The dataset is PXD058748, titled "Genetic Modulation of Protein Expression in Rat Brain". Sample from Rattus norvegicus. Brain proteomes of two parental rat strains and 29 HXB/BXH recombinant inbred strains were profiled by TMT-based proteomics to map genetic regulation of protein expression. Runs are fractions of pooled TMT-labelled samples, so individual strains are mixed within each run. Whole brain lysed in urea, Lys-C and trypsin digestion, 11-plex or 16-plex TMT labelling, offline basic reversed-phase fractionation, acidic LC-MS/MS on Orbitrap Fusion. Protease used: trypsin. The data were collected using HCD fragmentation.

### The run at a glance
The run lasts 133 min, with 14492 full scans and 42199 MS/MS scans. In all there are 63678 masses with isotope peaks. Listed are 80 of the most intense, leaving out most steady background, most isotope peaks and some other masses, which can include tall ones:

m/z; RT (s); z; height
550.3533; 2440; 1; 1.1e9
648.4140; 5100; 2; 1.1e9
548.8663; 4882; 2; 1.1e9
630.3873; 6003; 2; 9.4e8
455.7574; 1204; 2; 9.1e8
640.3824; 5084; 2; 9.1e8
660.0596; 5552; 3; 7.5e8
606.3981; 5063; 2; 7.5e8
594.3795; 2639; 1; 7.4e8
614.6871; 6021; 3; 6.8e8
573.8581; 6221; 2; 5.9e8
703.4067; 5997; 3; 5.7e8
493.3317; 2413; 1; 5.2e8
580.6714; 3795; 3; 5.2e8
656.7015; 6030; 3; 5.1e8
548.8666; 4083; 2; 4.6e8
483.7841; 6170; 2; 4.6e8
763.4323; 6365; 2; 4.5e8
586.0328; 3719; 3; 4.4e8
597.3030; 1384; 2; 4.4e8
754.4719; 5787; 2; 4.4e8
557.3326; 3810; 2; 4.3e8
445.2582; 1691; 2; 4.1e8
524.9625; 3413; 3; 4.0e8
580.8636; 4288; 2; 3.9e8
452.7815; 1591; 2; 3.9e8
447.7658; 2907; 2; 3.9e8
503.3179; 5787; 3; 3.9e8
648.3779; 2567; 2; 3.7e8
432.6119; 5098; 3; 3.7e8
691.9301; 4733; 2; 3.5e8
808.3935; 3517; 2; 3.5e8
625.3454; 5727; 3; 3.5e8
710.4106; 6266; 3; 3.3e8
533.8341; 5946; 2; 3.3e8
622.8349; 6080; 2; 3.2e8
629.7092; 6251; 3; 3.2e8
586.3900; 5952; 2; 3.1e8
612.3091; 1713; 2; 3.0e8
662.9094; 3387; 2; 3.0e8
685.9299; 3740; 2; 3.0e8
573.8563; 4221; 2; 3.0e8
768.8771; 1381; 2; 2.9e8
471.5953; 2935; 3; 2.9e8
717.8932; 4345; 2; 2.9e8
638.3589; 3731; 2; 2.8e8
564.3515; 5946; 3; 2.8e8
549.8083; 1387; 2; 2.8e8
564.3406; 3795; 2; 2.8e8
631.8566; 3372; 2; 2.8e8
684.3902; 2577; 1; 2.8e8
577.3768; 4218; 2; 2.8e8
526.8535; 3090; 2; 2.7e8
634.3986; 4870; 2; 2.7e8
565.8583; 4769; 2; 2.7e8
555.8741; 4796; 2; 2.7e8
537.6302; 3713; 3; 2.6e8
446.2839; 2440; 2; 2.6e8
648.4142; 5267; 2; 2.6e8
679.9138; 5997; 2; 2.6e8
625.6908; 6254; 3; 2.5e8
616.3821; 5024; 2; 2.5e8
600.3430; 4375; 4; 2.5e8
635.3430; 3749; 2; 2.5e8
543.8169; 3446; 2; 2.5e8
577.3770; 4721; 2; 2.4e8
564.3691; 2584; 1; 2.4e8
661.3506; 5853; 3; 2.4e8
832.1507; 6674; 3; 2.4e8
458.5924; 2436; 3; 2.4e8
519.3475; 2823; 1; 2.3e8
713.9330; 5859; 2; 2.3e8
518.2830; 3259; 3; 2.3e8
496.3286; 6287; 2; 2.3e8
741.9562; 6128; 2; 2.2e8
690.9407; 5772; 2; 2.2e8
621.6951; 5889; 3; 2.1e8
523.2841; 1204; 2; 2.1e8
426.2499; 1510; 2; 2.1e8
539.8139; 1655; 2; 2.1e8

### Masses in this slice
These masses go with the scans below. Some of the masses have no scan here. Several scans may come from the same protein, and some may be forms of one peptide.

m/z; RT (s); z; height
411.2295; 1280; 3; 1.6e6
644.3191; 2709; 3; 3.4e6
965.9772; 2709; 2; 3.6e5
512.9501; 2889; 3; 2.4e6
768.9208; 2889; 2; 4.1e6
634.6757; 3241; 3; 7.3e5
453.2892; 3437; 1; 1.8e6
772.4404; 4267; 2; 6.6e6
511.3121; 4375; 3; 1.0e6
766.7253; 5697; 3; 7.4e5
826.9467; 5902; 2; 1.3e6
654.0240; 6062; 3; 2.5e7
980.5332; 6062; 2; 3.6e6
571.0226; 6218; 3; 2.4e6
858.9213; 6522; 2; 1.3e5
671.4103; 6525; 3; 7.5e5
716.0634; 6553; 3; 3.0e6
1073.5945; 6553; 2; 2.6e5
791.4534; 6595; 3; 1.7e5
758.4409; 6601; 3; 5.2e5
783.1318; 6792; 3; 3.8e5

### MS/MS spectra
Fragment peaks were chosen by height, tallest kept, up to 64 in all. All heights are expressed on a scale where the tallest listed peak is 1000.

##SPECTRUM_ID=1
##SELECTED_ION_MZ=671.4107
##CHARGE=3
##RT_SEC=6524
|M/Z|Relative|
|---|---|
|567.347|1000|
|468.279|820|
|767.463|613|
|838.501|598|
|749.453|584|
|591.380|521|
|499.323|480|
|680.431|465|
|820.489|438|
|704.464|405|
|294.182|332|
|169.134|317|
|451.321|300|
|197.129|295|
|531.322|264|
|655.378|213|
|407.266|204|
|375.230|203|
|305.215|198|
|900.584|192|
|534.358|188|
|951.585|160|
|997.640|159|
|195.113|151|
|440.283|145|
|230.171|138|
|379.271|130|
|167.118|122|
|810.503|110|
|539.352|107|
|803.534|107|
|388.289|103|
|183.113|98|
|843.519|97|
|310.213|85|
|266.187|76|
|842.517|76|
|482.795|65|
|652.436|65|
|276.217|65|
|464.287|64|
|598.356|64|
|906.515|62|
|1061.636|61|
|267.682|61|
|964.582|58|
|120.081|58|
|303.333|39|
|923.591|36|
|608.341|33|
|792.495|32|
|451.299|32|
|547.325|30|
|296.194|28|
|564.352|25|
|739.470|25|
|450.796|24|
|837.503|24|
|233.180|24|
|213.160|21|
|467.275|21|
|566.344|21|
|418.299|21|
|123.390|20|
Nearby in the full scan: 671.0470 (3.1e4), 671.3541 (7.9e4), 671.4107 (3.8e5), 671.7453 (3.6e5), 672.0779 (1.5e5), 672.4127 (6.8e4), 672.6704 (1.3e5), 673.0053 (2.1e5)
Leading candidate: [TMTpro]-YVISAIPPVLGM[Oxidation]K[TMTpro] 99%
Fragment ions: 167.118 int PP-28, 169.134 int PV-28, 195.113 int PP, 197.129 int PV, 213.160 int VI, 294.182 int PPV, 305.215 cleaved tag, 310.213 int PVL, 407.266 int IPPV, 440.283 a1, 450.796 y6-64^2, 451.321 y1, 464.287 int PPVLG, 468.279 b1, 482.795 y6^2, 499.323 y7-64^2, 531.322 y7^2, 534.358 y2-64, 539.352 a2, 567.347 b2, 591.380 y3-64, 598.356 y2, 652.436 a3, 655.378 y3, 680.431 b3, 704.464 y4-64, 739.470 a4, 749.453 b4-18, 767.463 b4, 803.534 y5-64, 810.503 a5, 820.489 b5-18, 838.501 b5, 900.584 y6-64, 923.591 a6, 951.585 b6, 964.582 y6, 997.640 y7-64, 1061.636 y7

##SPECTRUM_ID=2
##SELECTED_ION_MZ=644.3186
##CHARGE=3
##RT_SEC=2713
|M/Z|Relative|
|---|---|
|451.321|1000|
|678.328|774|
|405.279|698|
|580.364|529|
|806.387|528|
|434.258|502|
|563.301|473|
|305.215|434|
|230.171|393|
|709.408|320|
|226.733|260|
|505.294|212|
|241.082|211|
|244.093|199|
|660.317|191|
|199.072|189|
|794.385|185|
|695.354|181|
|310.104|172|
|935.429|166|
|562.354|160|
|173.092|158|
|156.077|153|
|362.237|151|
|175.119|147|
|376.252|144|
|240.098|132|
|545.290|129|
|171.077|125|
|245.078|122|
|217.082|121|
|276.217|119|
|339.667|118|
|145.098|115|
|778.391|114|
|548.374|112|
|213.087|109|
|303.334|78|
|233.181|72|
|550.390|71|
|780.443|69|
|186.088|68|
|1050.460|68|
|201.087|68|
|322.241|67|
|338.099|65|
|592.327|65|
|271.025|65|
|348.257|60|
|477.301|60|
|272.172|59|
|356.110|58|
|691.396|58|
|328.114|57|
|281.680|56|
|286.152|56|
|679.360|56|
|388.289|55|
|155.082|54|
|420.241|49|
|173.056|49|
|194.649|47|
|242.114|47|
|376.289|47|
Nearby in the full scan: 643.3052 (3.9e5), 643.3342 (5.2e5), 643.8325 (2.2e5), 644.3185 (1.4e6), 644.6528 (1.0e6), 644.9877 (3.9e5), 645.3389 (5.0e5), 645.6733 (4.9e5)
Leading candidate: [TMTpro]-EEDQEDTAEEK[TMTpro] 99%
Fragment ions: 145.098 int TA-28, 155.082 int TA-18, 173.092 int TA, 199.072 int DT-18, 201.087 int AE, 217.082 int DT, 244.093 int DQ, 245.078 int ED, 281.680 y2-18^2, 305.215 cleaved tag, 434.258 b1, 451.321 y1, 545.290 b2-18, 562.354 y2-18, 563.301 b2, 580.364 y2, 660.317 b3-18, 678.328 b3, 691.396 y3-18, 709.408 y3, 778.391 a4, 780.443 y4, 806.387 b4, 935.429 b5, 1050.460 b6

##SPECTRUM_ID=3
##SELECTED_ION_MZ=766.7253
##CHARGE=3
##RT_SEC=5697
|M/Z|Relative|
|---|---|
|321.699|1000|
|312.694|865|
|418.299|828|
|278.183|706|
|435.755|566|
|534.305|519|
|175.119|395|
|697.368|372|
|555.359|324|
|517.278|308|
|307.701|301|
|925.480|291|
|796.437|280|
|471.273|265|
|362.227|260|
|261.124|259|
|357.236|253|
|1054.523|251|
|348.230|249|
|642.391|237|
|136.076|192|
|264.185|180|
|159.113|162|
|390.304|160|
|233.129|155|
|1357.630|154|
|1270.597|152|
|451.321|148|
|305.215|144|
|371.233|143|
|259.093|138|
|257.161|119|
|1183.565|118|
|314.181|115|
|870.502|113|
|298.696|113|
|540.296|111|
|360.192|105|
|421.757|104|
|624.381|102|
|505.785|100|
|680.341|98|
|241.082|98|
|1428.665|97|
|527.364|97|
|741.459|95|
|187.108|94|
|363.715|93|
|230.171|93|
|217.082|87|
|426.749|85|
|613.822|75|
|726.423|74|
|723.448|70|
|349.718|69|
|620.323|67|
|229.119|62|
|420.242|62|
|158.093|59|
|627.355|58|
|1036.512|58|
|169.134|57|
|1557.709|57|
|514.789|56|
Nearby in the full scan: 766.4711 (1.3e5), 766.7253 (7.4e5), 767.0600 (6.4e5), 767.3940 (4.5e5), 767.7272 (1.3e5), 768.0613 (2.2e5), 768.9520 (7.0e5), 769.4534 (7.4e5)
Leading candidate: [TMTpro]-LHSVEASSEEEVYPYVR 99%
Fragment ions: 136.076 imm. Y, 158.093 y1-17, 159.113 int SV-28, 175.119 y1, 187.108 int SV, 217.082 int SE, 229.119 int VE, 233.129 int YP-28, 241.082 int EE-18, 257.161 y2-17, 259.093 int EE, 261.124 int YP, 278.183 b2^2, 305.215 cleaved tag, 312.694 b3-18^2, 321.699 b3^2, 360.192 int VYP, 362.227 b4-18^2, 371.233 b4^2, 390.304 a1, 418.299 b1, 426.749 b5-18^2, 435.755 b5^2, 471.273 b6^2, 505.785 b7-18^2, 514.789 b7^2, 517.278 y4-17, 527.364 a2, 534.305 y4, 555.359 b2, 613.822 b9-18^2, 624.381 b3-18, 642.391 b3, 680.341 y5-17, 697.368 y5, 723.448 b4-18, 741.459 b4, 796.437 y6, 870.502 b5, 925.480 y7, 1036.512 y8-18, 1054.523 y8, 1183.565 y9, 1270.597 y10, 1357.630 y11, 1428.665 y12, 1557.709 y13

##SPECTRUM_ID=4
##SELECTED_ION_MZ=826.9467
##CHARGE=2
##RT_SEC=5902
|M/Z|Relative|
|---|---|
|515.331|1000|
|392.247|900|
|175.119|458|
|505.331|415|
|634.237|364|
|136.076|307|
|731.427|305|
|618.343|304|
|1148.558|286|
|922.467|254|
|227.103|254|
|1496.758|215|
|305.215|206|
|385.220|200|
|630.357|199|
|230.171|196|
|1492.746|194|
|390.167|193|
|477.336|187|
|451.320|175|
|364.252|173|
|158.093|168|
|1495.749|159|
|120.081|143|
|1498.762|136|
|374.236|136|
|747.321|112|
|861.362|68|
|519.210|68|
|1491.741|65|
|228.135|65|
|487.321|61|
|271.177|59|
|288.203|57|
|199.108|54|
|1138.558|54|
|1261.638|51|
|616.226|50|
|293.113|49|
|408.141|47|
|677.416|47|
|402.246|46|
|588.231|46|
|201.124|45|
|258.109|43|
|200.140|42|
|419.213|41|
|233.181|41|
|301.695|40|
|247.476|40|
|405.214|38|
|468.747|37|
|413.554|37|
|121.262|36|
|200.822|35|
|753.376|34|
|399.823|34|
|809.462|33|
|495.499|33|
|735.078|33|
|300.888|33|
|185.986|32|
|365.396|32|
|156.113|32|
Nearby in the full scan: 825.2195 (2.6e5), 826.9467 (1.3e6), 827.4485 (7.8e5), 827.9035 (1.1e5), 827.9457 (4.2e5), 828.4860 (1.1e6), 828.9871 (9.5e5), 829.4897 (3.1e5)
Leading candidate: [TMTpro]-SIPEYEDINLR 99%
Fragment ions: 136.076 imm. Y, 158.093 y1-17, 175.119 y1, 199.108 int PE-28, 200.140 int IN-28, 227.103 int PE, 228.135 int IN, 271.177 y2-17, 288.203 y2, 293.113 int EY, 305.215 cleaved tag, 364.252 a1, 385.220 y3-17, 390.167 int PEY, 392.247 b1, 402.246 y3, 408.141 int YED, 477.336 a2, 487.321 b2-18, 505.331 b2, 515.331 y4, 519.210 int PEYE, 630.357 y5, 634.237 int PEYED, 731.427 b4, 747.321 int PEYEDI, 922.467 y7, 1138.558 b7, 1148.558 y9, 1261.638 y10

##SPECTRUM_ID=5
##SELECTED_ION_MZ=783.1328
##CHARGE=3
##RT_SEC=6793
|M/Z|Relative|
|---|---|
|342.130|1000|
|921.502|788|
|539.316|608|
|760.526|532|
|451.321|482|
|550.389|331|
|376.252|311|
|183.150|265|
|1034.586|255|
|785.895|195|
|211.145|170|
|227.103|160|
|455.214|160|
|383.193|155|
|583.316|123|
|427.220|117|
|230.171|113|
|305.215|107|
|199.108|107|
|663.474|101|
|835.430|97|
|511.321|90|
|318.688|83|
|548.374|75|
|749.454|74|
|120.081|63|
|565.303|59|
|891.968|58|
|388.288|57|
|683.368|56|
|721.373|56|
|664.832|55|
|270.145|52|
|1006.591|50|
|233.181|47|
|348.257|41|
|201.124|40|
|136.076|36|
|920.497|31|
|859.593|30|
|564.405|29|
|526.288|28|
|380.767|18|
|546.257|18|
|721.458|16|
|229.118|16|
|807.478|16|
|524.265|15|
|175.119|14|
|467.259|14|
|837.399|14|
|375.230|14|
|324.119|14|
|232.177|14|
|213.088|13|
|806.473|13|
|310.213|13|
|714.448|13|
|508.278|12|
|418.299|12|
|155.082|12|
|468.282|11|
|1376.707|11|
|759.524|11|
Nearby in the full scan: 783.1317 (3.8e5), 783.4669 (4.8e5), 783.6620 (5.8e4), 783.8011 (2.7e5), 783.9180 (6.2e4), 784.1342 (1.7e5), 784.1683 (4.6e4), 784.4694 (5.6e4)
Leading candidate: [TMTpro]-AYPLGDIPEDLVPLVK[TMTpro] 99%
Fragment ions: 136.076 imm. Y, 183.150 int PL-28, 199.108 int PE-28, 201.124 int DI-28, 211.145 int PL, 227.103 int PE, 229.118 int DI, 305.215 cleaved tag, 310.213 int LVP, 324.119 int PED-18, 342.130 int PED, 348.257 a1, 376.252 b1, 380.767 y4^2, 383.193 int PLGD, 451.321 y1, 455.214 int DIPE, 511.321 a2, 539.316 b2, 550.389 y2, 663.474 y3, 721.458 a4, 749.454 b4, 760.526 y4, 806.473 b5, 859.593 y5, 921.502 b6, 1006.591 a7, 1034.586 b7

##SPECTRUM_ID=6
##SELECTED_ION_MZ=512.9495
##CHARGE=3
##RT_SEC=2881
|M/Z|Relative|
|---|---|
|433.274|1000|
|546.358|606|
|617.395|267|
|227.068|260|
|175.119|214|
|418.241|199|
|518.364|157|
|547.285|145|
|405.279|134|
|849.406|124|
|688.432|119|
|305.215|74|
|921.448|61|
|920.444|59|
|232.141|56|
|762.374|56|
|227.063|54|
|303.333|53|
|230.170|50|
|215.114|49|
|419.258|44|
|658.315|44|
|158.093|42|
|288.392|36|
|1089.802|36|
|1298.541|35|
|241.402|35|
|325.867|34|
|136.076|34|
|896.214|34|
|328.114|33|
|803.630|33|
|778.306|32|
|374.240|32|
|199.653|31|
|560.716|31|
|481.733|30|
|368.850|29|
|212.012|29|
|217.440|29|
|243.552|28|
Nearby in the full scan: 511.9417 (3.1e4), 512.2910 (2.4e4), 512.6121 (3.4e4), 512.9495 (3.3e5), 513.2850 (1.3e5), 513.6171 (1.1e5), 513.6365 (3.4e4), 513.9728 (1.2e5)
Leading candidate: [TMTpro]-QIAASSQESVGR 99%
Fragment ions: 158.093 y1-17, 175.119 y1, 215.114 y2-17, 232.141 y2, 305.215 cleaved tag, 405.279 a1, 418.241 y4, 433.274 b1, 518.364 a2, 546.358 b2, 547.285 y5, 617.395 b3, 658.315 y6-17, 688.432 b4, 762.374 y7, 849.406 y8, 920.444 y9, 921.448 y9 M+1

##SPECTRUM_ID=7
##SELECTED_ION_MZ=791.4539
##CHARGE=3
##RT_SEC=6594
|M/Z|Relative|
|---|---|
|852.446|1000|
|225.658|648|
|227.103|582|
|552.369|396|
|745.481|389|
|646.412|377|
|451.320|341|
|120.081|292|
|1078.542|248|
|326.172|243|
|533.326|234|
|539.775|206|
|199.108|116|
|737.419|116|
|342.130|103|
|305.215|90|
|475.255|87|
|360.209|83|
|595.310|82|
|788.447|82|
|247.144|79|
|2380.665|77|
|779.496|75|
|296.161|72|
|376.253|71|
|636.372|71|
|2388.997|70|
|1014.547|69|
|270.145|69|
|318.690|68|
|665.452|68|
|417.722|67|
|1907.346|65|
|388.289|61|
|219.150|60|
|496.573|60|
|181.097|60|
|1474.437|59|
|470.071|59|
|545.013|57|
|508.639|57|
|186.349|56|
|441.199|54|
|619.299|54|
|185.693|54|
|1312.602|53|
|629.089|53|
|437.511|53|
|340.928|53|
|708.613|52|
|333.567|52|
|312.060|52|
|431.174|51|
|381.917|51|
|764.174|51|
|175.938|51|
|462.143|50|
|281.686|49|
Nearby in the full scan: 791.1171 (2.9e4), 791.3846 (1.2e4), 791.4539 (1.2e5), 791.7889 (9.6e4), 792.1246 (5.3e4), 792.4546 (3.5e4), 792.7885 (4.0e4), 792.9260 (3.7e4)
Leading candidate: [TMTpro]-AM[Oxidation]ITDPEVVFVANLTK[TMTpro] 99%
Fragment ions: 120.081 imm. F, 305.215 cleaved tag, 326.172 int PEV, 342.130 int DPE, 376.253 b1, 441.199 int DPEV, 451.320 y1, 475.255 int EVVF, 552.369 y2, 636.372 b3, 665.452 y3, 737.419 b4, 779.496 y4, 788.447 b5-64, 852.446 b5, 1014.547 b7-64, 1078.542 b7

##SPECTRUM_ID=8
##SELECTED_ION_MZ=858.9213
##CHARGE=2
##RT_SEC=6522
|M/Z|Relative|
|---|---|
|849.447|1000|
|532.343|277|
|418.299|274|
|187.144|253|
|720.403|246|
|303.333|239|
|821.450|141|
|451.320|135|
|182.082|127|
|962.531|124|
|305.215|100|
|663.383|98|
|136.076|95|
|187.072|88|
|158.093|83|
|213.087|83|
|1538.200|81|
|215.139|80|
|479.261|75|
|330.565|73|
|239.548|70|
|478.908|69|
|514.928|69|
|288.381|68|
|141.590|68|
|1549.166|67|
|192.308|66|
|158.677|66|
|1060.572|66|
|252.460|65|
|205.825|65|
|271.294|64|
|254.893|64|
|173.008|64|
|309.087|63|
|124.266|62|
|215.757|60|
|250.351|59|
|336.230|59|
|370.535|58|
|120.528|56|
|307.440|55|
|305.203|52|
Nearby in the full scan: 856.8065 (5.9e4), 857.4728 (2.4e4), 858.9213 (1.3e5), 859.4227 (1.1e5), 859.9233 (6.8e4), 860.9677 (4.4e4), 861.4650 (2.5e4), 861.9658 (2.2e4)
Leading candidate: [TMTpro]-LNMGEIETLDDY 99%
Fragment ions: 136.076 imm. Y, 182.082 y1, 187.072 int GE, 187.144 int TL-28, 215.139 int TL, 305.215 cleaved tag, 418.299 b1, 532.343 b2, 663.383 b3, 720.403 b4, 821.450 a5, 849.447 b5, 962.531 b6

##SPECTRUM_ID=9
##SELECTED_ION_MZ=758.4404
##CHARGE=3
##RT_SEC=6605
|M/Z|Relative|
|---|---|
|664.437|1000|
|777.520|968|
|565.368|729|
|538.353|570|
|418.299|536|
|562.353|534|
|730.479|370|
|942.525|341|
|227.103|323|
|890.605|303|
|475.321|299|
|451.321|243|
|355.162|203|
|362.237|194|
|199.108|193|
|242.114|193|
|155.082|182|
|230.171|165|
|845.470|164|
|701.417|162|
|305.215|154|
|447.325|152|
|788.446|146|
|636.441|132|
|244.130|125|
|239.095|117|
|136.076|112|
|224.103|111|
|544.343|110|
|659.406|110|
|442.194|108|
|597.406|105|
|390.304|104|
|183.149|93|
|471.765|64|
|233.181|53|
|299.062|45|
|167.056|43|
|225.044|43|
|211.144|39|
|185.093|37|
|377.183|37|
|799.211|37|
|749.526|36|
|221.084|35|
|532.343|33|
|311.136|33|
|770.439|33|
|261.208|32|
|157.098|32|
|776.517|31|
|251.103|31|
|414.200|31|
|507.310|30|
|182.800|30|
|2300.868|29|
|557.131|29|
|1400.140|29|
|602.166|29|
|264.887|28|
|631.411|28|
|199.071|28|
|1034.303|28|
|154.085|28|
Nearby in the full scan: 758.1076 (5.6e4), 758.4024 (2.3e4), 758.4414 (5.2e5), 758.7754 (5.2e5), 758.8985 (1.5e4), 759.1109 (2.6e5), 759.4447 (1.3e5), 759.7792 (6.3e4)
Leading candidate: [TMTpro]-LFVLLPEQSPGSYSK[TMTpro] 99%
Fragment ions: 136.076 imm. Y, 155.082 int PG, 157.098 int SP-28, 183.149 int LP-28, 185.093 int SP, 199.108 int PE-28, 211.144 int LP, 224.103 int SPG-18, 227.103 int PE, 242.114 int SPG, 251.103 int SY, 305.215 cleaved tag, 355.162 int PEQ, 390.304 a1, 418.299 b1, 442.194 int PEQS, 451.321 y1, 471.765 y6^2, 538.353 y2, 565.368 b2, 636.441 a3, 664.437 b3, 701.417 y3, 749.526 a4, 770.439 y4-18, 777.520 b4, 788.446 y4, 845.470 y5, 890.605 b5, 942.525 y6

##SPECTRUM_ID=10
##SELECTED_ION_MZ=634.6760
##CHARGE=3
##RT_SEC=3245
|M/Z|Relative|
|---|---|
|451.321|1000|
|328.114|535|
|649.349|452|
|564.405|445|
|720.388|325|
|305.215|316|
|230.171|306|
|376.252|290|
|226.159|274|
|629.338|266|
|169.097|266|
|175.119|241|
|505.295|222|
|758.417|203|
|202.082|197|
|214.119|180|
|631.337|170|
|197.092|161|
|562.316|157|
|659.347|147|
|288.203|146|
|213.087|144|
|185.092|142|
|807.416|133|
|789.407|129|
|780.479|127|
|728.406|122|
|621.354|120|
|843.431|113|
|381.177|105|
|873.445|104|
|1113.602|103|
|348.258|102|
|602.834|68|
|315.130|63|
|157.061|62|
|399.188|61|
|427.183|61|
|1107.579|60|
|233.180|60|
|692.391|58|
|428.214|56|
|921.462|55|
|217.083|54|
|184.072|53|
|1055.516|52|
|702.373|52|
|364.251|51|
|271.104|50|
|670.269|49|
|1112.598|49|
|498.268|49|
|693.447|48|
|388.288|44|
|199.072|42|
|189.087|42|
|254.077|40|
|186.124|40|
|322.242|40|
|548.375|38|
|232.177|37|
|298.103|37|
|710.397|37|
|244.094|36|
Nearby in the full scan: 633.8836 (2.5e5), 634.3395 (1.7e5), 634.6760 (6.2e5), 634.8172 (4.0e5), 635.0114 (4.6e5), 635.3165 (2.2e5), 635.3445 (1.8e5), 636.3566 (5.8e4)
Leading candidate: [TMTpro]-AEGSASNSNSELK[TMTpro] 99%
Fragment ions: 305.215 cleaved tag, 348.258 a1, 376.252 b1, 451.321 y1, 505.295 b2, 562.316 b3, 564.405 y2, 621.354 a4, 631.337 b4-18, 649.349 b4, 692.391 a5, 693.447 y3, 702.373 b5-18, 720.388 b5, 780.479 y4, 789.407 b6-18, 807.416 b6, 921.462 b7

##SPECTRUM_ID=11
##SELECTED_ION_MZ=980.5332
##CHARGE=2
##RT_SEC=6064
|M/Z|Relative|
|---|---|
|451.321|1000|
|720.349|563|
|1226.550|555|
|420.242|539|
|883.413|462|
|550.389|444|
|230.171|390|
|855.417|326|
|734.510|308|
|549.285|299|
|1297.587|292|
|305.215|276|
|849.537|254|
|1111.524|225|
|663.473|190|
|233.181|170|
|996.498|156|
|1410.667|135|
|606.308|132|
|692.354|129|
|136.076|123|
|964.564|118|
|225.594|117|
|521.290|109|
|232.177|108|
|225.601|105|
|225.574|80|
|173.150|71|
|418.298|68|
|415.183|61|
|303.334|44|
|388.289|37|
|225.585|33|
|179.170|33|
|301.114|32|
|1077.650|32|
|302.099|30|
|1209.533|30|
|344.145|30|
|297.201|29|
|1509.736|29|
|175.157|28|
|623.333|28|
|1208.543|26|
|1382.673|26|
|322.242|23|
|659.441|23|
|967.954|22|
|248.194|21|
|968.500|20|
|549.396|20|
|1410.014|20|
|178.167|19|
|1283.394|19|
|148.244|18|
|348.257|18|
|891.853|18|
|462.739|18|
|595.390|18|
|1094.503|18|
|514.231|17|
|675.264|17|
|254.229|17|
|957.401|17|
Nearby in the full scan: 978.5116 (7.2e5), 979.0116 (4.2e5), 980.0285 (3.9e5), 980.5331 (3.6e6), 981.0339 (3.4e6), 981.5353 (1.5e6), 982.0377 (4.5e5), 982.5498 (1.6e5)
Leading candidate: [TMTpro]-DEGNYLDDALVK[TMTpro] 99%
Fragment ions: 136.076 imm. Y, 301.114 int EGN, 302.099 int DDA, 305.215 cleaved tag, 344.145 int LDD, 415.183 int LDDA, 420.242 b1, 451.321 y1, 521.290 a2, 549.285 b2, 550.389 y2, 606.308 b3, 663.473 y3, 692.354 a4, 720.349 b4, 734.510 y4, 849.537 y5, 855.417 a5, 883.413 b5, 964.564 y6, 968.500 a6, 996.498 b6, 1077.650 y7, 1094.503 b7-17, 1111.524 b7, 1208.543 b8-18, 1209.533 b8-17, 1226.550 b8, 1297.587 b9, 1382.673 a10, 1410.667 b10, 1509.736 b11

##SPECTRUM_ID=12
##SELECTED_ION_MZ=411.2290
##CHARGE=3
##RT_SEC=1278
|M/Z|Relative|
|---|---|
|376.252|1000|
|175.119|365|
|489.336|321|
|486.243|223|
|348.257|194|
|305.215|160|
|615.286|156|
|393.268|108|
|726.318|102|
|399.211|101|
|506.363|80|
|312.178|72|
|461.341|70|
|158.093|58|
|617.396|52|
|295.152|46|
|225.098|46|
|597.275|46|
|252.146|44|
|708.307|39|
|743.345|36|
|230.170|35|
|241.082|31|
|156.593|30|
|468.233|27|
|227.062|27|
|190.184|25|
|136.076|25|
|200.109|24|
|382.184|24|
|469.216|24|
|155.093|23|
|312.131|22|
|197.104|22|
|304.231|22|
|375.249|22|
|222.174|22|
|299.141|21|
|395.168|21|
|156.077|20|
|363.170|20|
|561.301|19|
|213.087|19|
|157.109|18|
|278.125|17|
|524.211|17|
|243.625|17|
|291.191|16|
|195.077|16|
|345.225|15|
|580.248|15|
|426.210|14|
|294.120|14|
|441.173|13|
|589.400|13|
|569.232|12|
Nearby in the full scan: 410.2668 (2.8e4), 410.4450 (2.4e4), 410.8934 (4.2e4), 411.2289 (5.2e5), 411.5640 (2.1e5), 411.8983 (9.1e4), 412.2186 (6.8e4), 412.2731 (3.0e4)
Leading candidate: [TMTpro]-ALQESSHR 99%
Fragment ions: 156.593 y2^2, 157.109 y1-18, 158.093 y1-17, 175.119 y1, 197.104 int SH-28, 200.109 y3^2, 225.098 int SH, 243.625 y4^2, 294.120 int SSH-18, 295.152 y2-17, 299.141 y5-18^2, 305.215 cleaved tag, 312.131 int SSH, 312.178 y2, 348.257 a1, 363.170 y6-18^2, 376.252 b1, 382.184 y3-17, 399.211 y3, 441.173 int ESSH, 461.341 a2, 468.233 y4-18, 469.216 y4-17, 486.243 y4, 489.336 b2, 589.400 a3, 597.275 y5-18, 615.286 y5, 617.396 b3, 726.318 y6-17, 743.345 y6

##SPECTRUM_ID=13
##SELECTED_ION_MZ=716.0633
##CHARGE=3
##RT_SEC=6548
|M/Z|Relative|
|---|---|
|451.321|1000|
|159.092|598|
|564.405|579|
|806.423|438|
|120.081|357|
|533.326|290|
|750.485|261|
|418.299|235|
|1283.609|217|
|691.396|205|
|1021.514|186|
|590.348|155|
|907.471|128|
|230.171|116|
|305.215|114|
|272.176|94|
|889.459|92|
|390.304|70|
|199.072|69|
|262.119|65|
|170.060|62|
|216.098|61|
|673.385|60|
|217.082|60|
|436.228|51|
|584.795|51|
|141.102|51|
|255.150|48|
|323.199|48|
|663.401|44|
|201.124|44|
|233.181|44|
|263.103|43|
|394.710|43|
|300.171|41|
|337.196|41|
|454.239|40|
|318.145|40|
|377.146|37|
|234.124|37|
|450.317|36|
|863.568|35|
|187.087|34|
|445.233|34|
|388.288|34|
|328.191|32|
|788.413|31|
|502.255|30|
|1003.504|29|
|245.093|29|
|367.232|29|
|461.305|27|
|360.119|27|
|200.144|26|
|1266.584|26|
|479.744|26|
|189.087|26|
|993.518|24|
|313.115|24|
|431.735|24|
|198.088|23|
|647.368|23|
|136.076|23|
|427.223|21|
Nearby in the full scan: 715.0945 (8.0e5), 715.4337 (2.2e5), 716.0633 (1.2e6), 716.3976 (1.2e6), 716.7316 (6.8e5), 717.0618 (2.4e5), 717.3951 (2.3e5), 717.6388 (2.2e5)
Leading candidate: [TMTpro]-LDGTDTNFDIWIK[TMTpro] 99%
Fragment ions: 120.081 imm. F, 159.092 imm. W, 189.087 int TD-28, 198.088 int TN-18, 199.072 int TD-18, 216.098 int TN, 217.082 int TD, 234.124 int NF-28, 262.119 int NF, 263.103 int FD, 272.176 int IW-28, 300.171 int IW, 305.215 cleaved tag, 367.232 y3-17^2, 377.146 int NFD, 390.304 a1, 418.299 b1, 451.321 y1, 533.326 b2, 564.405 y2, 590.348 b3, 663.401 a4, 673.385 b4-18, 691.396 b4, 750.485 y3, 788.413 b5-18, 806.423 b5, 863.568 y4, 889.459 b6-18, 907.471 b6, 993.518 a7, 1003.504 b7-18, 1021.514 b7, 1266.584 b9-17, 1283.609 b9

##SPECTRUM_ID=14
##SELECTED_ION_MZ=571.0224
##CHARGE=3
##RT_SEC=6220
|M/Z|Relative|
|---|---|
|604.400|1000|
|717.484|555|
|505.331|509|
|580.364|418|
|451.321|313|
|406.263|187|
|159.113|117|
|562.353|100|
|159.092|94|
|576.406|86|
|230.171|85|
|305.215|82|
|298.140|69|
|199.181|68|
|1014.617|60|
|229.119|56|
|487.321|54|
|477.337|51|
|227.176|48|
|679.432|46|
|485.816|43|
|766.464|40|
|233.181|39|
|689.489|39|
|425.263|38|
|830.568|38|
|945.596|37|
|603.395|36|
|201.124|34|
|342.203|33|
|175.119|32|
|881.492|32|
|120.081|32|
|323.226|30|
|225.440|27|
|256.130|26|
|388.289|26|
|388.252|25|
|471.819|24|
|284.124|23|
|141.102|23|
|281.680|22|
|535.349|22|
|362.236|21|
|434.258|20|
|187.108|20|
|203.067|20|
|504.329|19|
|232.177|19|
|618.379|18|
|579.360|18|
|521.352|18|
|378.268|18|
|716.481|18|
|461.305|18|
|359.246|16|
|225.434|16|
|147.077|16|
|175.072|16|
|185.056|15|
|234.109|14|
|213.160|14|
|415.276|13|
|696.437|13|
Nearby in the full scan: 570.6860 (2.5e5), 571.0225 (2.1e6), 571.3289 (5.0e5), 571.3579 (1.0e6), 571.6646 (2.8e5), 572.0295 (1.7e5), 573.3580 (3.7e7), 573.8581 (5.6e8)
Leading candidate: [TMTpro]-TVVLLDSVEK[TMTpro] 99%
Fragment ions: 159.113 int SV-28, 175.072 int DS-28, 185.056 int DS-18, 187.108 int SV, 199.181 int LL-28, 201.124 int LD-28, 203.067 int DS, 213.160 int VL, 227.176 int LL, 229.119 int LD, 281.680 y2-18^2, 305.215 cleaved tag, 342.203 int LLD, 378.268 a1, 406.263 b1, 451.321 y1, 477.337 a2, 487.321 b2-18, 505.331 b2, 562.353 y2-18, 576.406 a3, 580.364 y2, 604.400 b3, 679.432 y3, 689.489 a4, 717.484 b4, 766.464 y4, 830.568 b5, 881.492 y5, 945.596 b6, 1014.617 b7-18

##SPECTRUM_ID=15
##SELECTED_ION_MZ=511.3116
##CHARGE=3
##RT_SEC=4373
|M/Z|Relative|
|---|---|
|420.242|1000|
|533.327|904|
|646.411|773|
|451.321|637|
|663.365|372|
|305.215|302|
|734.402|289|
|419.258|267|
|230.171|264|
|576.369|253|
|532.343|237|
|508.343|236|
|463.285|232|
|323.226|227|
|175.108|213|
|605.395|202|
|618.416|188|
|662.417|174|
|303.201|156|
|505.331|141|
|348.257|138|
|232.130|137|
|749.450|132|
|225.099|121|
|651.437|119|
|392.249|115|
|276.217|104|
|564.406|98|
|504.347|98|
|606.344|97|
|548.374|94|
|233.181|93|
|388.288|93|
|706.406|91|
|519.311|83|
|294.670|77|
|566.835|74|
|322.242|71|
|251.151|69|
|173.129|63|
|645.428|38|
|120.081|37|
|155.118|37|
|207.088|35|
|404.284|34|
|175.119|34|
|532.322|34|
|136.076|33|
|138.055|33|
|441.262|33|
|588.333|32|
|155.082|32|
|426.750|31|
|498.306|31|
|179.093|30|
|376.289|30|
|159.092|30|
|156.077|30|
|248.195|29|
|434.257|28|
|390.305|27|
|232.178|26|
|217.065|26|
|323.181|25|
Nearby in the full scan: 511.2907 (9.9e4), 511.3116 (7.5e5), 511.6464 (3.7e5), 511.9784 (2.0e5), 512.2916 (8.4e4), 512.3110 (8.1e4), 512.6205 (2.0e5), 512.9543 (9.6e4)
Leading candidate: [TMTpro]-DLLHSGPGK[TMTpro] 99%
Fragment ions: 155.082 int GP, 207.088 int HS-18, 225.099 int HS, 251.151 int LH, 303.201 y3^2, 305.215 cleaved tag, 392.249 a1, 420.242 b1, 426.750 b5-18^2, 451.321 y1, 505.331 a2, 508.343 y2, 533.327 b2, 605.395 y3, 618.416 a3, 646.411 b3, 662.417 y4, 749.450 y5

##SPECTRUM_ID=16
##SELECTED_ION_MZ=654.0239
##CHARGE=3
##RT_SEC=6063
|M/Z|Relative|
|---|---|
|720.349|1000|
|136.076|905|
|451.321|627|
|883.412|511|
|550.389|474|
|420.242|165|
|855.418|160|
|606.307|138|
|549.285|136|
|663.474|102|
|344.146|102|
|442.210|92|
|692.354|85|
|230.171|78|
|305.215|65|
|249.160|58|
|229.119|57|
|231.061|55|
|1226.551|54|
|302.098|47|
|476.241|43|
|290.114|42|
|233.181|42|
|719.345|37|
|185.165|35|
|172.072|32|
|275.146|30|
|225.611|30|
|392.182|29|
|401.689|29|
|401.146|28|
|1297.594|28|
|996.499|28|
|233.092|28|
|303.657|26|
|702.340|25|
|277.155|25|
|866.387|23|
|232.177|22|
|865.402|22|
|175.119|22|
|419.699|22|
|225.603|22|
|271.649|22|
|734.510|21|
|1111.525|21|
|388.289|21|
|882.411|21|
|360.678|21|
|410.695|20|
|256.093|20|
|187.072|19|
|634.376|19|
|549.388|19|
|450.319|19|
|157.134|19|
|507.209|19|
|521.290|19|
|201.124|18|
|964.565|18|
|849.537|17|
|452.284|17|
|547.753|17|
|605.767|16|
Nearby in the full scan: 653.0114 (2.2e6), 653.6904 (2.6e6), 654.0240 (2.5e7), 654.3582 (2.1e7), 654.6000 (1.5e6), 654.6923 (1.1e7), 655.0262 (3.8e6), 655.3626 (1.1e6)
Same neutral mass as scan 11, in a different charge state and at about the same time. Shared peaks include that scan's b8, b9, y1, y2, y3, y4, y5 and y6.
Leading candidate: [TMTpro]-DEGNYLDDALVK[TMTpro] 99%
Fragment ions: 136.076 imm. Y, 172.072 int GN, 187.072 int EG, 201.124 int LD-28, 229.119 int LD, 231.061 int DD, 249.160 int YL-28, 277.155 int YL, 302.098 int DDA, 305.215 cleaved tag, 344.146 int LDD, 392.182 int YLD, 420.242 b1, 451.321 y1, 507.209 int YLDD, 521.290 a2, 549.285 b2, 550.389 y2, 606.307 b3, 663.474 y3, 692.354 a4, 702.340 b4-18, 720.349 b4, 734.510 y4, 849.537 y5, 855.418 a5, 865.402 b5-18, 866.387 b5-17, 883.412 b5, 964.565 y6, 996.499 b6, 1111.525 b7, 1226.551 b8, 1297.594 b9

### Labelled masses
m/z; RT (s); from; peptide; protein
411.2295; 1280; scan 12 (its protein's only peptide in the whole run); [TMTpro]-ALQESSHR; Svop (rests on one peptide)
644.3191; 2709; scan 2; [TMTpro]-EEDQEDTAEEK[TMTpro]; Vps13c
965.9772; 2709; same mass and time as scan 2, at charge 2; [TMTpro]-EEDQEDTAEEK[TMTpro]; Vps13c
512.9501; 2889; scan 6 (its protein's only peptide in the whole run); [TMTpro]-QIAASSQESVGR; Aldh18a1 (rests on one peptide)
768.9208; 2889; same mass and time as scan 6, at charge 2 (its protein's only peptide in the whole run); [TMTpro]-QIAASSQESVGR; Aldh18a1 (rests on one peptide)
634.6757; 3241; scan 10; [TMTpro]-AEGSASNSNSELK[TMTpro]; Kdm3b
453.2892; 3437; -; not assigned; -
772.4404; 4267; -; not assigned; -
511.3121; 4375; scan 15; [TMTpro]-DLLHSGPGK[TMTpro]; Kdm3b
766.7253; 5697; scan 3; [TMTpro]-LHSVEASSEEEVYPYVR; Vps8
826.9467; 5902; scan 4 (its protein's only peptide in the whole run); [TMTpro]-SIPEYEDINLR; Hlcs (rests on one peptide)
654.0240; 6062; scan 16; [TMTpro]-DEGNYLDDALVK[TMTpro]; Anxa4
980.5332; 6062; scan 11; [TMTpro]-DEGNYLDDALVK[TMTpro]; Anxa4
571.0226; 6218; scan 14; [TMTpro]-TVVLLDSVEK[TMTpro]; Vps8
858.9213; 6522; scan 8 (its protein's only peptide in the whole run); [TMTpro]-LNMGEIETLDDY; Gigyf2 (rests on one peptide)
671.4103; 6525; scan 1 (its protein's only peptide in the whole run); [TMTpro]-YVISAIPPVLGM[Oxidation]K[TMTpro]; Maob (rests on one peptide)
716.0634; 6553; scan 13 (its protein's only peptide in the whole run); [TMTpro]-LDGTDTNFDIWIK[TMTpro]; Sugt1 (rests on one peptide)
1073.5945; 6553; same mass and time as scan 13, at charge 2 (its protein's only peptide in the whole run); [TMTpro]-LDGTDTNFDIWIK[TMTpro]; Sugt1 (rests on one peptide)
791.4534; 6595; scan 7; [TMTpro]-AM[Oxidation]ITDPEVVFVANLTK[TMTpro]; Vps13c
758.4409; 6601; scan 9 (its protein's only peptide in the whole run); [TMTpro]-LFVLLPEQSPGSYSK[TMTpro]; Usp47 (rests on one peptide)
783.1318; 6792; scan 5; [TMTpro]-AYPLGDIPEDLVPLVK[TMTpro]; Vps8

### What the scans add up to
- Scans 2 and 7: 2 peptides of Vacuolar protein sorting 13 homolog C (Vps13c, A0A8I5ZMR7). These scans cover residues 2079-2094 and 2197-2207 of its 3718 residues.
- Scans 3, 5 and 14: 3 peptides of VPS8 subunit of CORVET complex (Vps8, A0A8I5XWN5). These scans cover residues 412-421, 735-750 and 760-776 of its 1431 residues.
- Scans 10 and 15: 2 peptides of Lysine-specific demethylase (Kdm3b, A0A8I5ZXX2). These scans cover residues 1195-1207 and 1296-1304 of its 1762 residues.